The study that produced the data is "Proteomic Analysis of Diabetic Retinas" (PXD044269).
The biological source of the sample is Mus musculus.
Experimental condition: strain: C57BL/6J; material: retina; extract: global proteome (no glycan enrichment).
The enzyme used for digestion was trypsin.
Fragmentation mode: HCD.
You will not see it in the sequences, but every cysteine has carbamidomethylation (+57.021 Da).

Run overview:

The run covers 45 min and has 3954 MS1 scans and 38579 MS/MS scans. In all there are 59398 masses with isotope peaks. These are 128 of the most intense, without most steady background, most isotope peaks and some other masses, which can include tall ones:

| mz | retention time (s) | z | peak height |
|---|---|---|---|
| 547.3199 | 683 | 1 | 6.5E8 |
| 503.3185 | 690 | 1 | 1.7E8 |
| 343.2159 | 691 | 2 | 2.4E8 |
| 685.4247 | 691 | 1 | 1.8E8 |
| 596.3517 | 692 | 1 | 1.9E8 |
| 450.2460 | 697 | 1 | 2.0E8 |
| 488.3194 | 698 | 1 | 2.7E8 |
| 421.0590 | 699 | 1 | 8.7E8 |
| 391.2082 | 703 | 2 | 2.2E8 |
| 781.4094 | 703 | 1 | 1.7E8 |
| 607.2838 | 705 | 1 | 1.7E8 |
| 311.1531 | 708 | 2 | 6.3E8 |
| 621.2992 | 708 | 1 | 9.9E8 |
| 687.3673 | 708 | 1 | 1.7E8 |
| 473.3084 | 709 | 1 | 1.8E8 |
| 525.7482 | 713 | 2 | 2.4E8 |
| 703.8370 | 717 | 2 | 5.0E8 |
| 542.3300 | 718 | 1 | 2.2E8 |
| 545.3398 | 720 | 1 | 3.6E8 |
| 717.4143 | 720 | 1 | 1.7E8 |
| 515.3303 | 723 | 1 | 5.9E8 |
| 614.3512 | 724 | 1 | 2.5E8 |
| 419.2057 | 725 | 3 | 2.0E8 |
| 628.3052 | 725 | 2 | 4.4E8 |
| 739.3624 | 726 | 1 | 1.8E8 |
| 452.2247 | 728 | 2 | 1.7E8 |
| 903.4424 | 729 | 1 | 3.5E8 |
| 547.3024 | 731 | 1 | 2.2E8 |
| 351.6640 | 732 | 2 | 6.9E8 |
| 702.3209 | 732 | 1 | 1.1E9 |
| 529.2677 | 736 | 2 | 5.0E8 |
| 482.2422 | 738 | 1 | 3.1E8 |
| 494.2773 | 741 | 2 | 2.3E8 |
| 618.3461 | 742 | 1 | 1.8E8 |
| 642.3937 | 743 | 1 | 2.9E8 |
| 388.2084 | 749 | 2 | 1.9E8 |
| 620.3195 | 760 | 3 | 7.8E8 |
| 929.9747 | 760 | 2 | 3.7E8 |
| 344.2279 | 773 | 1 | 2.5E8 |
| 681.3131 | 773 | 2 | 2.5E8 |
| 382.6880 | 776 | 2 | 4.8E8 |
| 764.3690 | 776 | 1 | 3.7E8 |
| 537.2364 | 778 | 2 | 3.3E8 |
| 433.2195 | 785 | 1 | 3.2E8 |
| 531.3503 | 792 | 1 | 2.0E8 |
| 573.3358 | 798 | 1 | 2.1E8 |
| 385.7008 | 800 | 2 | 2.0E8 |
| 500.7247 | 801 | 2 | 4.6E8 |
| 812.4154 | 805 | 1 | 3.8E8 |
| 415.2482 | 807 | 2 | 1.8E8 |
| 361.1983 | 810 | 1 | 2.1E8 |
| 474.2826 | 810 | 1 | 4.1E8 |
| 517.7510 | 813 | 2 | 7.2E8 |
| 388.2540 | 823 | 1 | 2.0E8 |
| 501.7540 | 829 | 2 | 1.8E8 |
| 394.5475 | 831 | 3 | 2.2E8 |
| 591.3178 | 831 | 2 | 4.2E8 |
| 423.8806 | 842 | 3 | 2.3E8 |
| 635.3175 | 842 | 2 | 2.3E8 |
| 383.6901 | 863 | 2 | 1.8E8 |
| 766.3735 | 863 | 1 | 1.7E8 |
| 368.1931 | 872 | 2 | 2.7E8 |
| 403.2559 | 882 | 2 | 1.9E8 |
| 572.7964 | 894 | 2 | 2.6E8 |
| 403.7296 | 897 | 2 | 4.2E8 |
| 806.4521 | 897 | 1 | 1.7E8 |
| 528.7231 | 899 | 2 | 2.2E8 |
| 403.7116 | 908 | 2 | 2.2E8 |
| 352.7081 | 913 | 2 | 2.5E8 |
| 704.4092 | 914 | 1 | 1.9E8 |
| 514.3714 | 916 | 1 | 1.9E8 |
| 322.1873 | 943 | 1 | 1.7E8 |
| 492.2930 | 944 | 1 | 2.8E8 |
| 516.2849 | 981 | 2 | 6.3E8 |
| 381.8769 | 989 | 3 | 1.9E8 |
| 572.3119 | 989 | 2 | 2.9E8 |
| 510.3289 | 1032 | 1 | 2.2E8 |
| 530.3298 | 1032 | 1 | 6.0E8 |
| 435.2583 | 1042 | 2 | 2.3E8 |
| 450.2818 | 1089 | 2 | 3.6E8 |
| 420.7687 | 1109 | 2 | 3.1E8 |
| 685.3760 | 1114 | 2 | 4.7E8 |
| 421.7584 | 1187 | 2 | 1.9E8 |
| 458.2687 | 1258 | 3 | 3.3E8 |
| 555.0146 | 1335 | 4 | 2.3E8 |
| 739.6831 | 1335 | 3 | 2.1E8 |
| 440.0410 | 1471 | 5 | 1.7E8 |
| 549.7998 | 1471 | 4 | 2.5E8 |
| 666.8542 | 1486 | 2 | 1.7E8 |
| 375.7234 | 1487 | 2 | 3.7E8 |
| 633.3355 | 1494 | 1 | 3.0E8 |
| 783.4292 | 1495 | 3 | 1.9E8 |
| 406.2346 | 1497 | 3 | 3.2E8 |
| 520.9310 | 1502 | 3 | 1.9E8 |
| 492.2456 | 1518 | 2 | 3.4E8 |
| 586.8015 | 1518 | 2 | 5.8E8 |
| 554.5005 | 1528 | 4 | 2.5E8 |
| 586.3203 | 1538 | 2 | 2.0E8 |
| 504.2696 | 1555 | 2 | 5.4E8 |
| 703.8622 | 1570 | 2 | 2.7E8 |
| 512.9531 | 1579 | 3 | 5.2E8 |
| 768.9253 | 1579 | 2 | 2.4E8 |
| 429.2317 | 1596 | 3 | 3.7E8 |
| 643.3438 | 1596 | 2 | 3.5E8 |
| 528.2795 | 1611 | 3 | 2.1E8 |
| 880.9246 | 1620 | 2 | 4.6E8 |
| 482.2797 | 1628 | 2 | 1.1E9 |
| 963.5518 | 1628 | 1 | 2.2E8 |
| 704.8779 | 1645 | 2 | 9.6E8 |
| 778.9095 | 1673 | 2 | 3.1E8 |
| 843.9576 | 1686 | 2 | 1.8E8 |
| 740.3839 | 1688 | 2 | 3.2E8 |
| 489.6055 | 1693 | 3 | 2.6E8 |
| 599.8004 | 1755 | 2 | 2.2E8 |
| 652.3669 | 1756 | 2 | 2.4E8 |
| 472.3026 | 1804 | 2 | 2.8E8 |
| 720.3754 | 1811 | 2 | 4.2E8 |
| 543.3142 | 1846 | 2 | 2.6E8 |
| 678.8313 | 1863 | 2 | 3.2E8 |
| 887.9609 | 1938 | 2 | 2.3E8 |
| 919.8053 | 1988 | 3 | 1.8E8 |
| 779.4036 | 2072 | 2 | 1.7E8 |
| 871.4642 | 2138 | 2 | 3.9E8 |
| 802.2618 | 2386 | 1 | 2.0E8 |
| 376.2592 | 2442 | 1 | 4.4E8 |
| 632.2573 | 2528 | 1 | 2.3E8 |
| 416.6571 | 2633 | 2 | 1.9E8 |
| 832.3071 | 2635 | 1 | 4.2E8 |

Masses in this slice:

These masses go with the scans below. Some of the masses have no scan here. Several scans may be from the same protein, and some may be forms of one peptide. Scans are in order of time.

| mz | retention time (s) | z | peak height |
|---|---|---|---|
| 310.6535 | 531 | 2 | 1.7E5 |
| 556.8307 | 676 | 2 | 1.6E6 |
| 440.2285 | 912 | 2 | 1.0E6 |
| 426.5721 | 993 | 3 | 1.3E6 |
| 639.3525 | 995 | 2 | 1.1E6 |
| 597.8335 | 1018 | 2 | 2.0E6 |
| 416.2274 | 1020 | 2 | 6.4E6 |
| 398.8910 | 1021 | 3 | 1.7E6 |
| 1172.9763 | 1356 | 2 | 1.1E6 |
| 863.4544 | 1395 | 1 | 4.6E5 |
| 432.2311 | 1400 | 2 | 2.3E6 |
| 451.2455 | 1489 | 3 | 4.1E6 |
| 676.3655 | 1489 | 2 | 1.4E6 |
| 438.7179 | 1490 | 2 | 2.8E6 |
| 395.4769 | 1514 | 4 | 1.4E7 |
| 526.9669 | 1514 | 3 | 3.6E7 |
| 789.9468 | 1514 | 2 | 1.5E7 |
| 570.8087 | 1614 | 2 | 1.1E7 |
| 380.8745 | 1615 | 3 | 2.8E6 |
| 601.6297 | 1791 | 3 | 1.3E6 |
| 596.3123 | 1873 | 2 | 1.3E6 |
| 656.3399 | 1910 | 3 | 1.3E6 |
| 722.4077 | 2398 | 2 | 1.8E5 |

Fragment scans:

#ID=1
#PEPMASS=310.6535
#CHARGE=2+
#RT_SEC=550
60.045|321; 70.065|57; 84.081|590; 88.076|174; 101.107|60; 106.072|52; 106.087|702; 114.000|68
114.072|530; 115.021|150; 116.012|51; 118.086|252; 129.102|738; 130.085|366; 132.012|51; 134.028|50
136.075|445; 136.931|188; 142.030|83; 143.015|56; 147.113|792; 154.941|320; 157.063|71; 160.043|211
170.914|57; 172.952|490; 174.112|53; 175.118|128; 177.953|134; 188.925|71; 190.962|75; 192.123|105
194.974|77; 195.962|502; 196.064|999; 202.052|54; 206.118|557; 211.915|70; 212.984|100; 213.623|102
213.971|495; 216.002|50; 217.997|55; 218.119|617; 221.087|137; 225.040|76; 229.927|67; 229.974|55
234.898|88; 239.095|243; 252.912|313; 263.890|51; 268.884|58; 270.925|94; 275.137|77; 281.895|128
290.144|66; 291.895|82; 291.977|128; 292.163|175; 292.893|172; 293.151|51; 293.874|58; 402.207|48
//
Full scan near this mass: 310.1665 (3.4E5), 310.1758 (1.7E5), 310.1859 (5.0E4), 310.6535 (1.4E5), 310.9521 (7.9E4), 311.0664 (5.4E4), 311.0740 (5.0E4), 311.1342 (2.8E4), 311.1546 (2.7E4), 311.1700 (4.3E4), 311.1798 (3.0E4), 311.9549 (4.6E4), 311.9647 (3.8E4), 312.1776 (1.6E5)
Explained peaks: -
Sequences that fit: no reliable match

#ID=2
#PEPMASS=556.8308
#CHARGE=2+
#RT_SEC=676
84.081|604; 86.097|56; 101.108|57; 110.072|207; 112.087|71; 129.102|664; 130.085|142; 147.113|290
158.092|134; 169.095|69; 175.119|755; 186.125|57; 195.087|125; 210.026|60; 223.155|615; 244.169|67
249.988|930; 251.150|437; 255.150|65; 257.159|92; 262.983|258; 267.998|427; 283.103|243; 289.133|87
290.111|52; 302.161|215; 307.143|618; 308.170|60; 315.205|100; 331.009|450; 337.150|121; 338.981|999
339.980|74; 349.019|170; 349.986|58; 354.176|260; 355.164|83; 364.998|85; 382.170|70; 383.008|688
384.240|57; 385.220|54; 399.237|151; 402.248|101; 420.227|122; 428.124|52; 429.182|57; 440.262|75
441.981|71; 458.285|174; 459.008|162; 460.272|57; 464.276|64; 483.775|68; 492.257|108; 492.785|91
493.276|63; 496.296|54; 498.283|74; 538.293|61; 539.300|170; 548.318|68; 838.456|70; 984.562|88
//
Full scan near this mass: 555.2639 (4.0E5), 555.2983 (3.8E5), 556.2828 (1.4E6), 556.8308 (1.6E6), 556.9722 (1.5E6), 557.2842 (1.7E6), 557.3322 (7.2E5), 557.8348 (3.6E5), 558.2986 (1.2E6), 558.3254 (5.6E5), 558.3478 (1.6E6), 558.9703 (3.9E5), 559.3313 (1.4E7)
Explained peaks: imm(K-NH3) 84.081 | a1 101.108 | imm(R-NH3) 112.087 | y1-H2O 129.102 | y1-NH3 130.085 | y1 147.113 | b2-NH3 169.095 | b2 186.125 | y9²⁺ 464.276 | b10²⁺ 483.775 | y10²⁺ 492.785 | b5 496.296 | p-NH3²⁺ 548.318 | b9 838.456 | y10 984.562
Sequences that fit:
#1 KGPGRPTGSKK [very likely]

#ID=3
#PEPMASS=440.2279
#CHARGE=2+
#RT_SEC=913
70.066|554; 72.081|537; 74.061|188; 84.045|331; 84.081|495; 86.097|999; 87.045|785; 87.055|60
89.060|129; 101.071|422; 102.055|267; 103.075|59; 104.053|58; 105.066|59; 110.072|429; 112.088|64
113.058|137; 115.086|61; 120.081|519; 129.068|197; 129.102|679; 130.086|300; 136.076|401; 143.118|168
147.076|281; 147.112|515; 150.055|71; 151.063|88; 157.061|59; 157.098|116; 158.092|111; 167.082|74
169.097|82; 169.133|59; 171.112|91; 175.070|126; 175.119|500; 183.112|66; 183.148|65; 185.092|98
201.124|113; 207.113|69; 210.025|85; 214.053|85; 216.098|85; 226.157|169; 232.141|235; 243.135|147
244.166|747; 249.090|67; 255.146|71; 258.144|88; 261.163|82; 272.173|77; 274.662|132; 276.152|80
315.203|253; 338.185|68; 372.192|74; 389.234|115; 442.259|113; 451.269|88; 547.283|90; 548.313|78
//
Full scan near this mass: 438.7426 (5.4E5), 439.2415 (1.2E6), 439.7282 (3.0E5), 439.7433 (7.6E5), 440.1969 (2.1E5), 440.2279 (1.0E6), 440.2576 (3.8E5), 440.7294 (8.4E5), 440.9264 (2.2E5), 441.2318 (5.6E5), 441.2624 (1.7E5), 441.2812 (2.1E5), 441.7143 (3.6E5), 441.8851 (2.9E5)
Explained peaks: a1 74.061 | imm(E-H2O) 84.045 | imm(K-NH3) 84.081 | imm(L/I) 86.097 | imm(E) 102.055 | imm(M) 104.053 | y1-H2O 129.102 | y1-NH3 130.086 | y1 147.112 | b2-CH4SO 185.092 | b2 249.090 | y2-H2O 258.144 | y2 276.152 | y3 389.234
Sequences that fit:
#1 TM(ox)LELEK [near certain]

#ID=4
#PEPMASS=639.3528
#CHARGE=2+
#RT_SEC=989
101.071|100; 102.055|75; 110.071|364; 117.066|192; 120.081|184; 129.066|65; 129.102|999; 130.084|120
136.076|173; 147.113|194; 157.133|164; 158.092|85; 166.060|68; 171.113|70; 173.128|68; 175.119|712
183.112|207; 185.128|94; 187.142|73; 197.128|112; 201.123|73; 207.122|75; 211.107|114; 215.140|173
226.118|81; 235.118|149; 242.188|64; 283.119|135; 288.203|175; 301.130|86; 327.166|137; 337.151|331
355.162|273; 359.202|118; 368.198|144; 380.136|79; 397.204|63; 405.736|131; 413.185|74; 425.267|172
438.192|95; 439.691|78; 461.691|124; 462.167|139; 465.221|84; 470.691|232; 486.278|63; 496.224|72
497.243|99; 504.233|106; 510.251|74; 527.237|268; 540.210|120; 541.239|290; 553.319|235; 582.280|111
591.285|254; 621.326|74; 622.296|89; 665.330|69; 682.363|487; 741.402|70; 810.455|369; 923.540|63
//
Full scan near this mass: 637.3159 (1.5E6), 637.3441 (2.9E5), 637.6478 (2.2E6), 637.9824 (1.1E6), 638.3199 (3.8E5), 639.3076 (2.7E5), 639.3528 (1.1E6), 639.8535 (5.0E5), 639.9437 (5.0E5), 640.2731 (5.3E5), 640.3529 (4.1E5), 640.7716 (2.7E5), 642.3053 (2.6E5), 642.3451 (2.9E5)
Explained peaks: imm(Q) 101.071 | imm(E) 102.055 | imm(H) 110.071 | y1-NH3 158.092 | y1 175.119 | a2 183.112 | b2 211.107 | y2 288.203 | a4 327.166 | b4-H2O 337.151 | b4 355.162 | y6²⁺ 405.736 | y3 425.267 | y4 553.319 | y5-NH3 665.330 | y5 682.363 | y6 810.455 | y7 923.540
Sequences that fit:
#1 (pyro)-QVGSLKEQHLR [near certain]

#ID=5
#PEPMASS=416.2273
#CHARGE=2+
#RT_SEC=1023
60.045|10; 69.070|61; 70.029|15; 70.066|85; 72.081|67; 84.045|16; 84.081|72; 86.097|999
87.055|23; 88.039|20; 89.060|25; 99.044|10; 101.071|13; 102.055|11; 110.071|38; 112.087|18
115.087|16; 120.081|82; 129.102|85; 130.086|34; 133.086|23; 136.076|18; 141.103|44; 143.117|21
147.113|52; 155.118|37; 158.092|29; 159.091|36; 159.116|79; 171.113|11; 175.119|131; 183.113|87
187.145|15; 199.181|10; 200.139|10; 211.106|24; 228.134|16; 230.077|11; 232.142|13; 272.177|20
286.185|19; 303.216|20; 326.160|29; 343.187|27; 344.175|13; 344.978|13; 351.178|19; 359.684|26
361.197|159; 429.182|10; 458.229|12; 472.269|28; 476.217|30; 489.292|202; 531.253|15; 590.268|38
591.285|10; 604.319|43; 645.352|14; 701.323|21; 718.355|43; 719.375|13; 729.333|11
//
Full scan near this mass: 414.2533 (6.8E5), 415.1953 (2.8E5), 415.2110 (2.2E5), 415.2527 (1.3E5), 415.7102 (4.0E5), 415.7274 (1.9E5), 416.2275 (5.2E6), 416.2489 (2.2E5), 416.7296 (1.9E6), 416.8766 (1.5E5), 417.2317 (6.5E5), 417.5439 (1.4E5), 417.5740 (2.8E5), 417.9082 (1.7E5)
Explained peaks: -
Sequences that fit: no peptide assigned

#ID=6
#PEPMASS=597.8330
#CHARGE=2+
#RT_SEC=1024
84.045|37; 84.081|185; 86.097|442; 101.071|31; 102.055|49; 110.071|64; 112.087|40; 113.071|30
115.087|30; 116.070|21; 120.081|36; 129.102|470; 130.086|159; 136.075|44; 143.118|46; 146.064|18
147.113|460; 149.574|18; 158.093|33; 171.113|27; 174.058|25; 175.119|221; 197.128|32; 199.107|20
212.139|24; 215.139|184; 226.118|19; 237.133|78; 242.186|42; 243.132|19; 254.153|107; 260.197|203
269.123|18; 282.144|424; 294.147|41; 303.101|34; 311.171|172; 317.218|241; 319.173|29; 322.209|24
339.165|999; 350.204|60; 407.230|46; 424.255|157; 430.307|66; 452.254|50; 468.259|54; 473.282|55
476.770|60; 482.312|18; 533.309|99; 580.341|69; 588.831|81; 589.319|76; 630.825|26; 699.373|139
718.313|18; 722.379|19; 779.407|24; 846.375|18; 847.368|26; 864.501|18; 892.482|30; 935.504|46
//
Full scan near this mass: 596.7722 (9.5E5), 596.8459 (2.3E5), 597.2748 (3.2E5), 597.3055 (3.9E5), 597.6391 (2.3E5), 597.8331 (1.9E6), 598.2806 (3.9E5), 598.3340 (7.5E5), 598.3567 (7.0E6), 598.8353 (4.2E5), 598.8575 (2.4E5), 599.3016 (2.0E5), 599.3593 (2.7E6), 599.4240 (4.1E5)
Explained peaks: imm(E-H2O) 84.045 | imm(L/I) 86.097 | imm(Q) 101.071 | a1 102.055 | imm(R-NH3) 112.087 | y1-NH3 158.093 | y1 175.119 | a2 215.139 | b2 243.132 | y8-NH3²⁺ 468.259 | y4 473.282 | y8²⁺ 476.770 | y9²⁺ 533.309 | p-H2O²⁺ 588.831 | p-NH3²⁺ 589.319 | y6 699.373 | b6 722.379 | b7 779.407 | b8 892.482 | y8-NH3 935.504
Sequences that fit:
#1 ELPRPEGLQR [near certain]

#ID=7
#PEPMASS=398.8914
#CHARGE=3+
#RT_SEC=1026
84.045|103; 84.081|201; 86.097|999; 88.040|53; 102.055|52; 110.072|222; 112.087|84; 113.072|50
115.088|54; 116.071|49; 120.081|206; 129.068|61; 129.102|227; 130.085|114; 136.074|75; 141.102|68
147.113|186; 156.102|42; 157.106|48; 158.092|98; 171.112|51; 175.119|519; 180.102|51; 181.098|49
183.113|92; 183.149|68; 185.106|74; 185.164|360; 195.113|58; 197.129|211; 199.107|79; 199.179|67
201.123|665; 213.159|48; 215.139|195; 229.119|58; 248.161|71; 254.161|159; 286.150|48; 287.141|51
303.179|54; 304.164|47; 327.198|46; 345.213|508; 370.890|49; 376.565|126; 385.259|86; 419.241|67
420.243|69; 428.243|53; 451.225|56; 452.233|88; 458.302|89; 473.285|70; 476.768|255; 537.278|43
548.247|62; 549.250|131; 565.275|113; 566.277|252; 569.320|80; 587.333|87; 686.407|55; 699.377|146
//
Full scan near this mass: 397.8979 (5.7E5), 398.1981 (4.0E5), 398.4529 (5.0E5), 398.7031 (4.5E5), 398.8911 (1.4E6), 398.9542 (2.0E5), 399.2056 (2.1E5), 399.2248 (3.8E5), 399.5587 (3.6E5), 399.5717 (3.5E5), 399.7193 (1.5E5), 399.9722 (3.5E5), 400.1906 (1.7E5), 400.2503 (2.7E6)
The same neutral mass as scan 6, at another charge and at about the same time. The peaks in common include scan 6's y1, y4, y6 and y8²⁺.
Explained peaks: imm(E-H2O) 84.045 | imm(L/I) 86.097 | a1 102.055 | imm(R-NH3) 112.087 | y1-NH3 158.092 | y1 175.119 | a2 215.139 | y2-NH3 286.150 | y2 303.179 | y7-H2O²⁺ 419.241 | y7²⁺ 428.243 | y4 473.285 | y8²⁺ 476.768 | internal PRPEG 537.278 | y6 699.377
Sequences that fit:
#1 ELPRPEGLQR [near certain]

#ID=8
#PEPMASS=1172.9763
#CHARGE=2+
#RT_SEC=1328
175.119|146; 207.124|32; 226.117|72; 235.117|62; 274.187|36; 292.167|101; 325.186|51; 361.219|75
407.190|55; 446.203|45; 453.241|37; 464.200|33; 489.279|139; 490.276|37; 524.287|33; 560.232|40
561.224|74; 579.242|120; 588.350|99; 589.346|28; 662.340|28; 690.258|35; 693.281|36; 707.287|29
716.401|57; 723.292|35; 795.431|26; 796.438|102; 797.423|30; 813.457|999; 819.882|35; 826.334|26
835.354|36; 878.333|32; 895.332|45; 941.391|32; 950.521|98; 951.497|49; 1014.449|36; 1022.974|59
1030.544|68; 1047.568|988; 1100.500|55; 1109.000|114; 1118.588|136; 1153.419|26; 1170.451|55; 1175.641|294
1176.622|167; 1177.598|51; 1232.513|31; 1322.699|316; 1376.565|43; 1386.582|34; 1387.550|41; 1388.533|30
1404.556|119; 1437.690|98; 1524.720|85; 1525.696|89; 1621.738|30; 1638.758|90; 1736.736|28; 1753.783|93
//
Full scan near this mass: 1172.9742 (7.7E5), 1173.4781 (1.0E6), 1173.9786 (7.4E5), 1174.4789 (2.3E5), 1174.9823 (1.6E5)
Explained peaks: -
Sequences that fit: not identified

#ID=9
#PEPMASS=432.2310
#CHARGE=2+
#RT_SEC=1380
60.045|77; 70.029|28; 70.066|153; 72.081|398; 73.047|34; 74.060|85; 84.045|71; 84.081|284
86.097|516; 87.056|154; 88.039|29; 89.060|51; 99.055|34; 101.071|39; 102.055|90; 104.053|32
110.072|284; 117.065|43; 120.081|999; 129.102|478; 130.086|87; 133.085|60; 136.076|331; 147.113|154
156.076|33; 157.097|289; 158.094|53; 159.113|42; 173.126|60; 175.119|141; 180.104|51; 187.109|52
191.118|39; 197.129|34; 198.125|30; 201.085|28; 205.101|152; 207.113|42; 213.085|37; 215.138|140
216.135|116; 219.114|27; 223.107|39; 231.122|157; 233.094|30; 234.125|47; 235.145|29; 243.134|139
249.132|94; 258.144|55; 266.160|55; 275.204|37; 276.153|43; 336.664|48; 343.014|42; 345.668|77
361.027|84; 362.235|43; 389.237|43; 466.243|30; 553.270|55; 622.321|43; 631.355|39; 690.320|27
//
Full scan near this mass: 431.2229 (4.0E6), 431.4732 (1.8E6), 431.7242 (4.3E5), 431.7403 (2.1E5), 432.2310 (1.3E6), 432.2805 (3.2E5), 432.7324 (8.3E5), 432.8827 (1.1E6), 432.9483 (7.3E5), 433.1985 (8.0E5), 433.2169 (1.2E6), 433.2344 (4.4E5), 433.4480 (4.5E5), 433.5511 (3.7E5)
Relative to scan 3, the neutral mass is about 15.99 Da lighter. Recurring here: that scan's y1, y2 and y3. Shifted by that mass: scan 3's b2 to 233.094.
Explained peaks: a1 74.060 | imm(E-H2O) 84.045 | imm(K-NH3) 84.081 | imm(L/I) 86.097 | imm(E) 102.055 | imm(M) 104.053 | y1-H2O 129.102 | y1-NH3 130.086 | y1 147.113 | a2 205.101 | b2 233.094 | y2-H2O 258.144 | y2 276.153 | y3 389.237
Sequences that fit:
#1 TMLELEK [very likely]

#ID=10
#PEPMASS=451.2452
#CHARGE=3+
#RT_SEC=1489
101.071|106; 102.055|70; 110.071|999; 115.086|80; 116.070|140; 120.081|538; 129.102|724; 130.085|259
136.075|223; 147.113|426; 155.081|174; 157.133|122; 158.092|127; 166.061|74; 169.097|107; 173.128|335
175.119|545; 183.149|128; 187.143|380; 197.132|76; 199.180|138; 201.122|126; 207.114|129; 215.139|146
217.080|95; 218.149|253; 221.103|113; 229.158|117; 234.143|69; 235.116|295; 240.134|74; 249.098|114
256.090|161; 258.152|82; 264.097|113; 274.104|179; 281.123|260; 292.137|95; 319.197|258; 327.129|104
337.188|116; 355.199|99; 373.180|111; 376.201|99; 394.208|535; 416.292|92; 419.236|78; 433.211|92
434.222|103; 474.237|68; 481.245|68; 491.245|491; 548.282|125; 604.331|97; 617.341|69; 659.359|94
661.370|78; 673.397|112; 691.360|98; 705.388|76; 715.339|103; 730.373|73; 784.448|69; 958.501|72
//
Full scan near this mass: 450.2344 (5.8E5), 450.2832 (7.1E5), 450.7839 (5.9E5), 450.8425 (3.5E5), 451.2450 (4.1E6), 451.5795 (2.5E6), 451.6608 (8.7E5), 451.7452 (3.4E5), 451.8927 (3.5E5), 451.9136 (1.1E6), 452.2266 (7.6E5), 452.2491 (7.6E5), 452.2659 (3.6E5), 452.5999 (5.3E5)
Explained peaks: imm(H) 110.071 | y1-H2O 129.102 | y1-NH3 130.085 | y1 147.113 | y2-NH3 201.122 | y2 218.149 | a2 229.158 | internal GDT-H2O 256.090 | internal GDT 274.104 | y3 319.197 | internal PGLS 355.199 | b3-H2O 376.201 | b3 394.208 | y4 434.222 | y5 491.245 | b5 548.282 | y6 604.331 | b6 661.370 | y7 691.360
Sequences that fit:
#1 IE(me)HPGLSIGDTAK [very likely]

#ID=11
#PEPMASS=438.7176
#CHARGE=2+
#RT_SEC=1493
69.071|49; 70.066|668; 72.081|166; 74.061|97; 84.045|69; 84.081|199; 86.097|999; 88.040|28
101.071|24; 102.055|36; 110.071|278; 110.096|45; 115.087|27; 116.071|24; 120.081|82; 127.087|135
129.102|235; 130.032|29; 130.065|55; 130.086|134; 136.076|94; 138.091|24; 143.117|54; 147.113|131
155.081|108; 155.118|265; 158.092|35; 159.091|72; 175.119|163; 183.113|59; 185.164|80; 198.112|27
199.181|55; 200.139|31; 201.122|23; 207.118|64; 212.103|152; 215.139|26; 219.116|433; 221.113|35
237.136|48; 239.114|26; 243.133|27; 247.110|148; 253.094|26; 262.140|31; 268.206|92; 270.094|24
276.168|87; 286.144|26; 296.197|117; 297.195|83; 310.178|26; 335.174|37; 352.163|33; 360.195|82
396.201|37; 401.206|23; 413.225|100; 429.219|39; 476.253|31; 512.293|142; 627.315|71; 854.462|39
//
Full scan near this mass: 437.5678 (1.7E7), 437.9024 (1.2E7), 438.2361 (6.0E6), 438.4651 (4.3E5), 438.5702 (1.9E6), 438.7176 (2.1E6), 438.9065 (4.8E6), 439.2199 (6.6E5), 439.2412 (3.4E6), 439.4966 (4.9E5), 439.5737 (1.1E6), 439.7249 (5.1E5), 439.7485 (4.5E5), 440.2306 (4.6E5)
Explained peaks: -
Sequences that fit: none found

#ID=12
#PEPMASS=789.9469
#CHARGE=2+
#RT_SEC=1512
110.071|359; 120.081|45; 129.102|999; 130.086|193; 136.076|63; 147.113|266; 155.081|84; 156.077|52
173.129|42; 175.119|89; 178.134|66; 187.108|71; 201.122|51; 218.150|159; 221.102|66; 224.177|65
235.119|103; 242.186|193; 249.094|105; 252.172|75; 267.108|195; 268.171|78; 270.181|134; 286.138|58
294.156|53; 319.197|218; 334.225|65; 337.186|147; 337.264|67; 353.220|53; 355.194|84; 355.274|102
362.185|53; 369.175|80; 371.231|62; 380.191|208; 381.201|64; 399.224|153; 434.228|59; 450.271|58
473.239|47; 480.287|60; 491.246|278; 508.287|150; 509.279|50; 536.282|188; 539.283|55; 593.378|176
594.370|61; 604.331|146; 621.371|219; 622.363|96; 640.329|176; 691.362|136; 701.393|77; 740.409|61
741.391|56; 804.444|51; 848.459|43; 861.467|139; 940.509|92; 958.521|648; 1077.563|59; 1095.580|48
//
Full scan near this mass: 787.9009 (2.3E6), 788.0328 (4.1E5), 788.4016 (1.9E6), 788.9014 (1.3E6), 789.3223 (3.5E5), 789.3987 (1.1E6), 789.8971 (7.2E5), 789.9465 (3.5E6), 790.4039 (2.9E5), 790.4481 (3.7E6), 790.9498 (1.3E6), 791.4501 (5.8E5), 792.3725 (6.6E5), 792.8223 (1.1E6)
Against scan 10, this peptide measures about 227.17 Da heavier. Shared peaks include that scan's y1, y2, y3, y4, y5, y6 and y7. Shifted by that mass: scan 10's b3 to 621.371 (b5 here).
Explained peaks: imm(H) 110.071 | y1-H2O 129.102 | y1-NH3 130.086 | y1 147.113 | internal PG 155.081 | y2-NH3 201.122 | y2 218.150 | b2-H2O 224.177 | internal HP 235.119 | b2 242.186 | internal EH 267.108 | internal IGD 286.138 | y3 319.197 | b3-H2O 337.264 | internal KIE-H2O 353.220 | internal PGLS 355.194 | b3 355.274 | internal KIE 371.231 | internal IEH 380.191 | y4 434.228 | y5-H2O 473.239 | y5 491.246 | internal KIEH 508.287 | y11-H2O²⁺ 539.283 | a5 593.378 | y6 604.331 | b5 621.371 | y7 691.362 | b6-NH3 701.393 | y8 804.444 | y9 861.467 | y10-H2O 940.509 | y10 958.521 | y11-H2O 1077.563 | y11 1095.580
Sequences that fit:
#1 IKIEHPGLSIGDTAK [near certain]

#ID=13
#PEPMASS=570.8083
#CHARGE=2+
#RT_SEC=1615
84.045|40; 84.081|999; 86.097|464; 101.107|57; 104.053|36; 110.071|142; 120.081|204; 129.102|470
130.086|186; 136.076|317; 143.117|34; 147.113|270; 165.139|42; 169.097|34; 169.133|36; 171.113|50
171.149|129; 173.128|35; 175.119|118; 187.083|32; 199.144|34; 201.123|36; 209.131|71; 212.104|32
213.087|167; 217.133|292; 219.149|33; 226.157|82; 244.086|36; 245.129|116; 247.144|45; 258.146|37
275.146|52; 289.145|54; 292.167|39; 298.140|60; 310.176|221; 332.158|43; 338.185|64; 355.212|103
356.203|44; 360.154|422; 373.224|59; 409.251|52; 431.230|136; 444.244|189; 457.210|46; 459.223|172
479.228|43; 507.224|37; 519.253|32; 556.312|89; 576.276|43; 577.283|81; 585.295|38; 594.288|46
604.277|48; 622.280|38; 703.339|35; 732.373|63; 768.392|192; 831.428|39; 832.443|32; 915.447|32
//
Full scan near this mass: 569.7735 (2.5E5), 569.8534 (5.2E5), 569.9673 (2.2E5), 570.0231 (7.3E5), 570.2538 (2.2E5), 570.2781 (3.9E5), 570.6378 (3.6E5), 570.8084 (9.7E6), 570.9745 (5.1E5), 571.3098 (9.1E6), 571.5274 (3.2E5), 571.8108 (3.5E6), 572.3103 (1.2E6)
Explained peaks: imm(K-NH3) 84.081 | a1 101.107 | imm(F) 120.081 | y1-H2O 129.102 | y1-NH3 130.086 | imm(Y) 136.076 | y1 147.113 | b2-NH3 209.131 | b2 226.157 | y2-H2O 292.167 | y2 310.176 | b3-H2O 355.212 | b3-NH3 356.203 | internal FPD 360.154 | b3 373.224 | y3 409.251 | internal PFPD 457.210 | internal PDFV 459.223 | internal FPDF 507.224 | y4 556.312 | b5 585.295 | internal PFPDF 604.277 | b6 732.373 | y6 768.392 | b7 831.428 | y7 915.447
Sequences that fit:
#1 KPFPDFVYK [near certain]

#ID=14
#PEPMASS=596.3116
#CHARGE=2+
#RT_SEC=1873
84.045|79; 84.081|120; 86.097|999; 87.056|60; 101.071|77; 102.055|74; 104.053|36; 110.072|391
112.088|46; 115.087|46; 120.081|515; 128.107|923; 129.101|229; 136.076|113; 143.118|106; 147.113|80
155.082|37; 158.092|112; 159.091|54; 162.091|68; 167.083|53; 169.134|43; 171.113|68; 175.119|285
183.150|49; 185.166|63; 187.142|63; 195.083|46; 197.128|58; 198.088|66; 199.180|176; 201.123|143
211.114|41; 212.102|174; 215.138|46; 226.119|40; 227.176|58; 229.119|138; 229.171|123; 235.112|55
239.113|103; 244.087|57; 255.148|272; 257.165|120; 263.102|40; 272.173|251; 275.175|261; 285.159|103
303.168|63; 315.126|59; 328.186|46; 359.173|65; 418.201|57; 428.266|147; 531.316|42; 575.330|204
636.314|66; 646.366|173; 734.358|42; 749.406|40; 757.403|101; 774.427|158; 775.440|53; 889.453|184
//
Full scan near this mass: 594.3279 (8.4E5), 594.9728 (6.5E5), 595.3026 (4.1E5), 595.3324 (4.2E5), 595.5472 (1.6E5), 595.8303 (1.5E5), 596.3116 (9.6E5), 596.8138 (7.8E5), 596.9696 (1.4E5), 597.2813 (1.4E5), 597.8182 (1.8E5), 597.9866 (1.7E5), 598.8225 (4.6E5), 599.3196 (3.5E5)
Explained peaks: imm(Q-NH3) 84.045 | imm(L/I) 86.097 | imm(Q) 101.071 | imm(R-NH3) 112.088 | imm(F) 120.081 | a1 128.107 | y1-NH3 158.092 | internal VP-CO 169.134 | y1 175.119 | internal VP 197.128 | y2-NH3 255.148 | internal FD 263.102 | y2 272.173 | a2 275.175 | b2-H2O 285.159 | b2 303.168 | b3 418.201 | y4 428.266 | y5 575.330 | y6 646.366 | y7-NH3 757.403 | y7 774.427 | y8 889.453
Sequences that fit:
#1 (ac)-LFDQAFGVPR [near certain]

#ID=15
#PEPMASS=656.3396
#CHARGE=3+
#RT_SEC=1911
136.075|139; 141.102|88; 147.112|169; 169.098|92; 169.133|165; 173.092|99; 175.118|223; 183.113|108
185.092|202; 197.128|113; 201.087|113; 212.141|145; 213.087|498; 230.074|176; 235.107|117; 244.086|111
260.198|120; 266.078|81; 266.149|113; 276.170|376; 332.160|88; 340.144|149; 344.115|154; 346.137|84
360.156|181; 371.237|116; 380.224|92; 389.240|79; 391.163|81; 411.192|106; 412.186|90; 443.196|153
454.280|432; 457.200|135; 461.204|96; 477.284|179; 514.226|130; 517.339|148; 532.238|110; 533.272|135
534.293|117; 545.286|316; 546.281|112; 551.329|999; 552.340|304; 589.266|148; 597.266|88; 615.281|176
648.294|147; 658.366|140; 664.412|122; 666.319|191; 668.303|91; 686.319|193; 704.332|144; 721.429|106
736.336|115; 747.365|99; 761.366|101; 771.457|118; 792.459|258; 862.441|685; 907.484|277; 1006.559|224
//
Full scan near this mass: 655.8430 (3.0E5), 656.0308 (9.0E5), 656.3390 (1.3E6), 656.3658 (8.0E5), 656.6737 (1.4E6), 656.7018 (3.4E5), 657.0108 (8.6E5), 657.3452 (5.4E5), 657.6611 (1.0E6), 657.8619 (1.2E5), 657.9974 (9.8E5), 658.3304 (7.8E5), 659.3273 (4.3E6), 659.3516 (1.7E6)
Explained peaks: y1 147.112 | y2 260.198 | y3 389.240 | y4 517.339 | y5 664.412 | y7 792.459 | y8 907.484 | y9 1006.559
Sequences that fit:
#1 SAPDFTATAVVDGAFKEIK [very likely]

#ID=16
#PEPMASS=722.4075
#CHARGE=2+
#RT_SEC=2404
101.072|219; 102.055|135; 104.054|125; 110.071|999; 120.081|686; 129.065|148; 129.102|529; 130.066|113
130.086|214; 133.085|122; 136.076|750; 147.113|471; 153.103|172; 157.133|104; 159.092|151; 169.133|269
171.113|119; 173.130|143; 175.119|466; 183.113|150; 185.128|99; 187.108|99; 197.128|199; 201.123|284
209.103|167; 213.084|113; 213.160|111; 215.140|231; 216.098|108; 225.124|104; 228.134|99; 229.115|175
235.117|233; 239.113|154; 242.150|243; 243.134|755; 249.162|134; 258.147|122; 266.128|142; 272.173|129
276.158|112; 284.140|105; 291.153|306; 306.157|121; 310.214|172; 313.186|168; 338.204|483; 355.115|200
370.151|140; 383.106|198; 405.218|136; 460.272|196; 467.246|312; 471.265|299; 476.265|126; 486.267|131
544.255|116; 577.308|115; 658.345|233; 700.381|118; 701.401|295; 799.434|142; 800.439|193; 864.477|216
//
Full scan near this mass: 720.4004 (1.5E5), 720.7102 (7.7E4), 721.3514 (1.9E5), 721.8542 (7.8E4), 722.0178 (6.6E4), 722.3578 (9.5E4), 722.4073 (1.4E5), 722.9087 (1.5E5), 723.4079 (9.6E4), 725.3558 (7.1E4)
Explained peaks: imm(Q) 101.072 | imm(E) 102.055 | y1-H2O 129.102 | y1-NH3 130.086 | imm(Y) 136.076 | y1 147.113 | a2 197.128 | b2 225.124 | y2-H2O 258.147 | y2 276.158 | a3 310.214 | internal LQA 313.186 | b3 338.204 | y4 460.272 | b4 467.246 | y6 701.401 | y7 864.477
Sequences that fit:
#1 (pyro)-QLLELYLQALEK [near certain]

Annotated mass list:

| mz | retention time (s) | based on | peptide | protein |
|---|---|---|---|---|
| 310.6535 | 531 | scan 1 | unlabelled | - |
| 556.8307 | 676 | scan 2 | KGPGRPTGSKK | Hmgb2 |
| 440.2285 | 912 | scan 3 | TM(ox)LELEK | Scrn1 |
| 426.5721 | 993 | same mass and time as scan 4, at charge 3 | (pyro)-QVGSLKEQHLR | Slmap |
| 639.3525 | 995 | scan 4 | (pyro)-QVGSLKEQHLR | Slmap |
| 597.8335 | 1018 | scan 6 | ELPRPEGLQR | Spr |
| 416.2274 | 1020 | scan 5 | unlabelled | - |
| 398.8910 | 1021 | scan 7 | ELPRPEGLQR | Spr |
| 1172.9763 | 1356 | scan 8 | unlabelled | - |
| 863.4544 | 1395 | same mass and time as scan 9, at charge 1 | TMLELEK | Scrn1 |
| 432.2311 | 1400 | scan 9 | TMLELEK | Scrn1 |
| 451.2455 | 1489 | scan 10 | IE(me)HPGLSIGDTAK | Hmgb2 |
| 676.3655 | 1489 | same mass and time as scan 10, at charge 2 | IE(me)HPGLSIGDTAK | Hmgb2 |
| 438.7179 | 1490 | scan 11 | unlabelled | - |
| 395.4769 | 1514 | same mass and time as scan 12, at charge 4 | IKIEHPGLSIGDTAK | Hmgb2 |
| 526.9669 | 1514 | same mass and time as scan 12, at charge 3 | IKIEHPGLSIGDTAK | Hmgb2 |
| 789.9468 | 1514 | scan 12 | IKIEHPGLSIGDTAK | Hmgb2 |
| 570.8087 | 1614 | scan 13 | KPFPDFVYK | Dpysl2 |
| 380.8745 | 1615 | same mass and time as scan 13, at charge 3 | KPFPDFVYK | Dpysl2 |
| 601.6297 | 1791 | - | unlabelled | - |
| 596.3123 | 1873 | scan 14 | (ac)-LFDQAFGVPR | Hspb1 |
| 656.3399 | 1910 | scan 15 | SAPDFTATAVVDGAFKEIK | Prdx2 |
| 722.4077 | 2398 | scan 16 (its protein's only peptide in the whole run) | (pyro)-QLLELYLQALEK | Dffa (rests on one peptide) |

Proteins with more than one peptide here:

- Scans 2, 10 and 12: 3 peptides of High mobility group protein B2 (Hmgb2, P30681). These scans cover residues 113-127 and 173-183 of its 210 residues.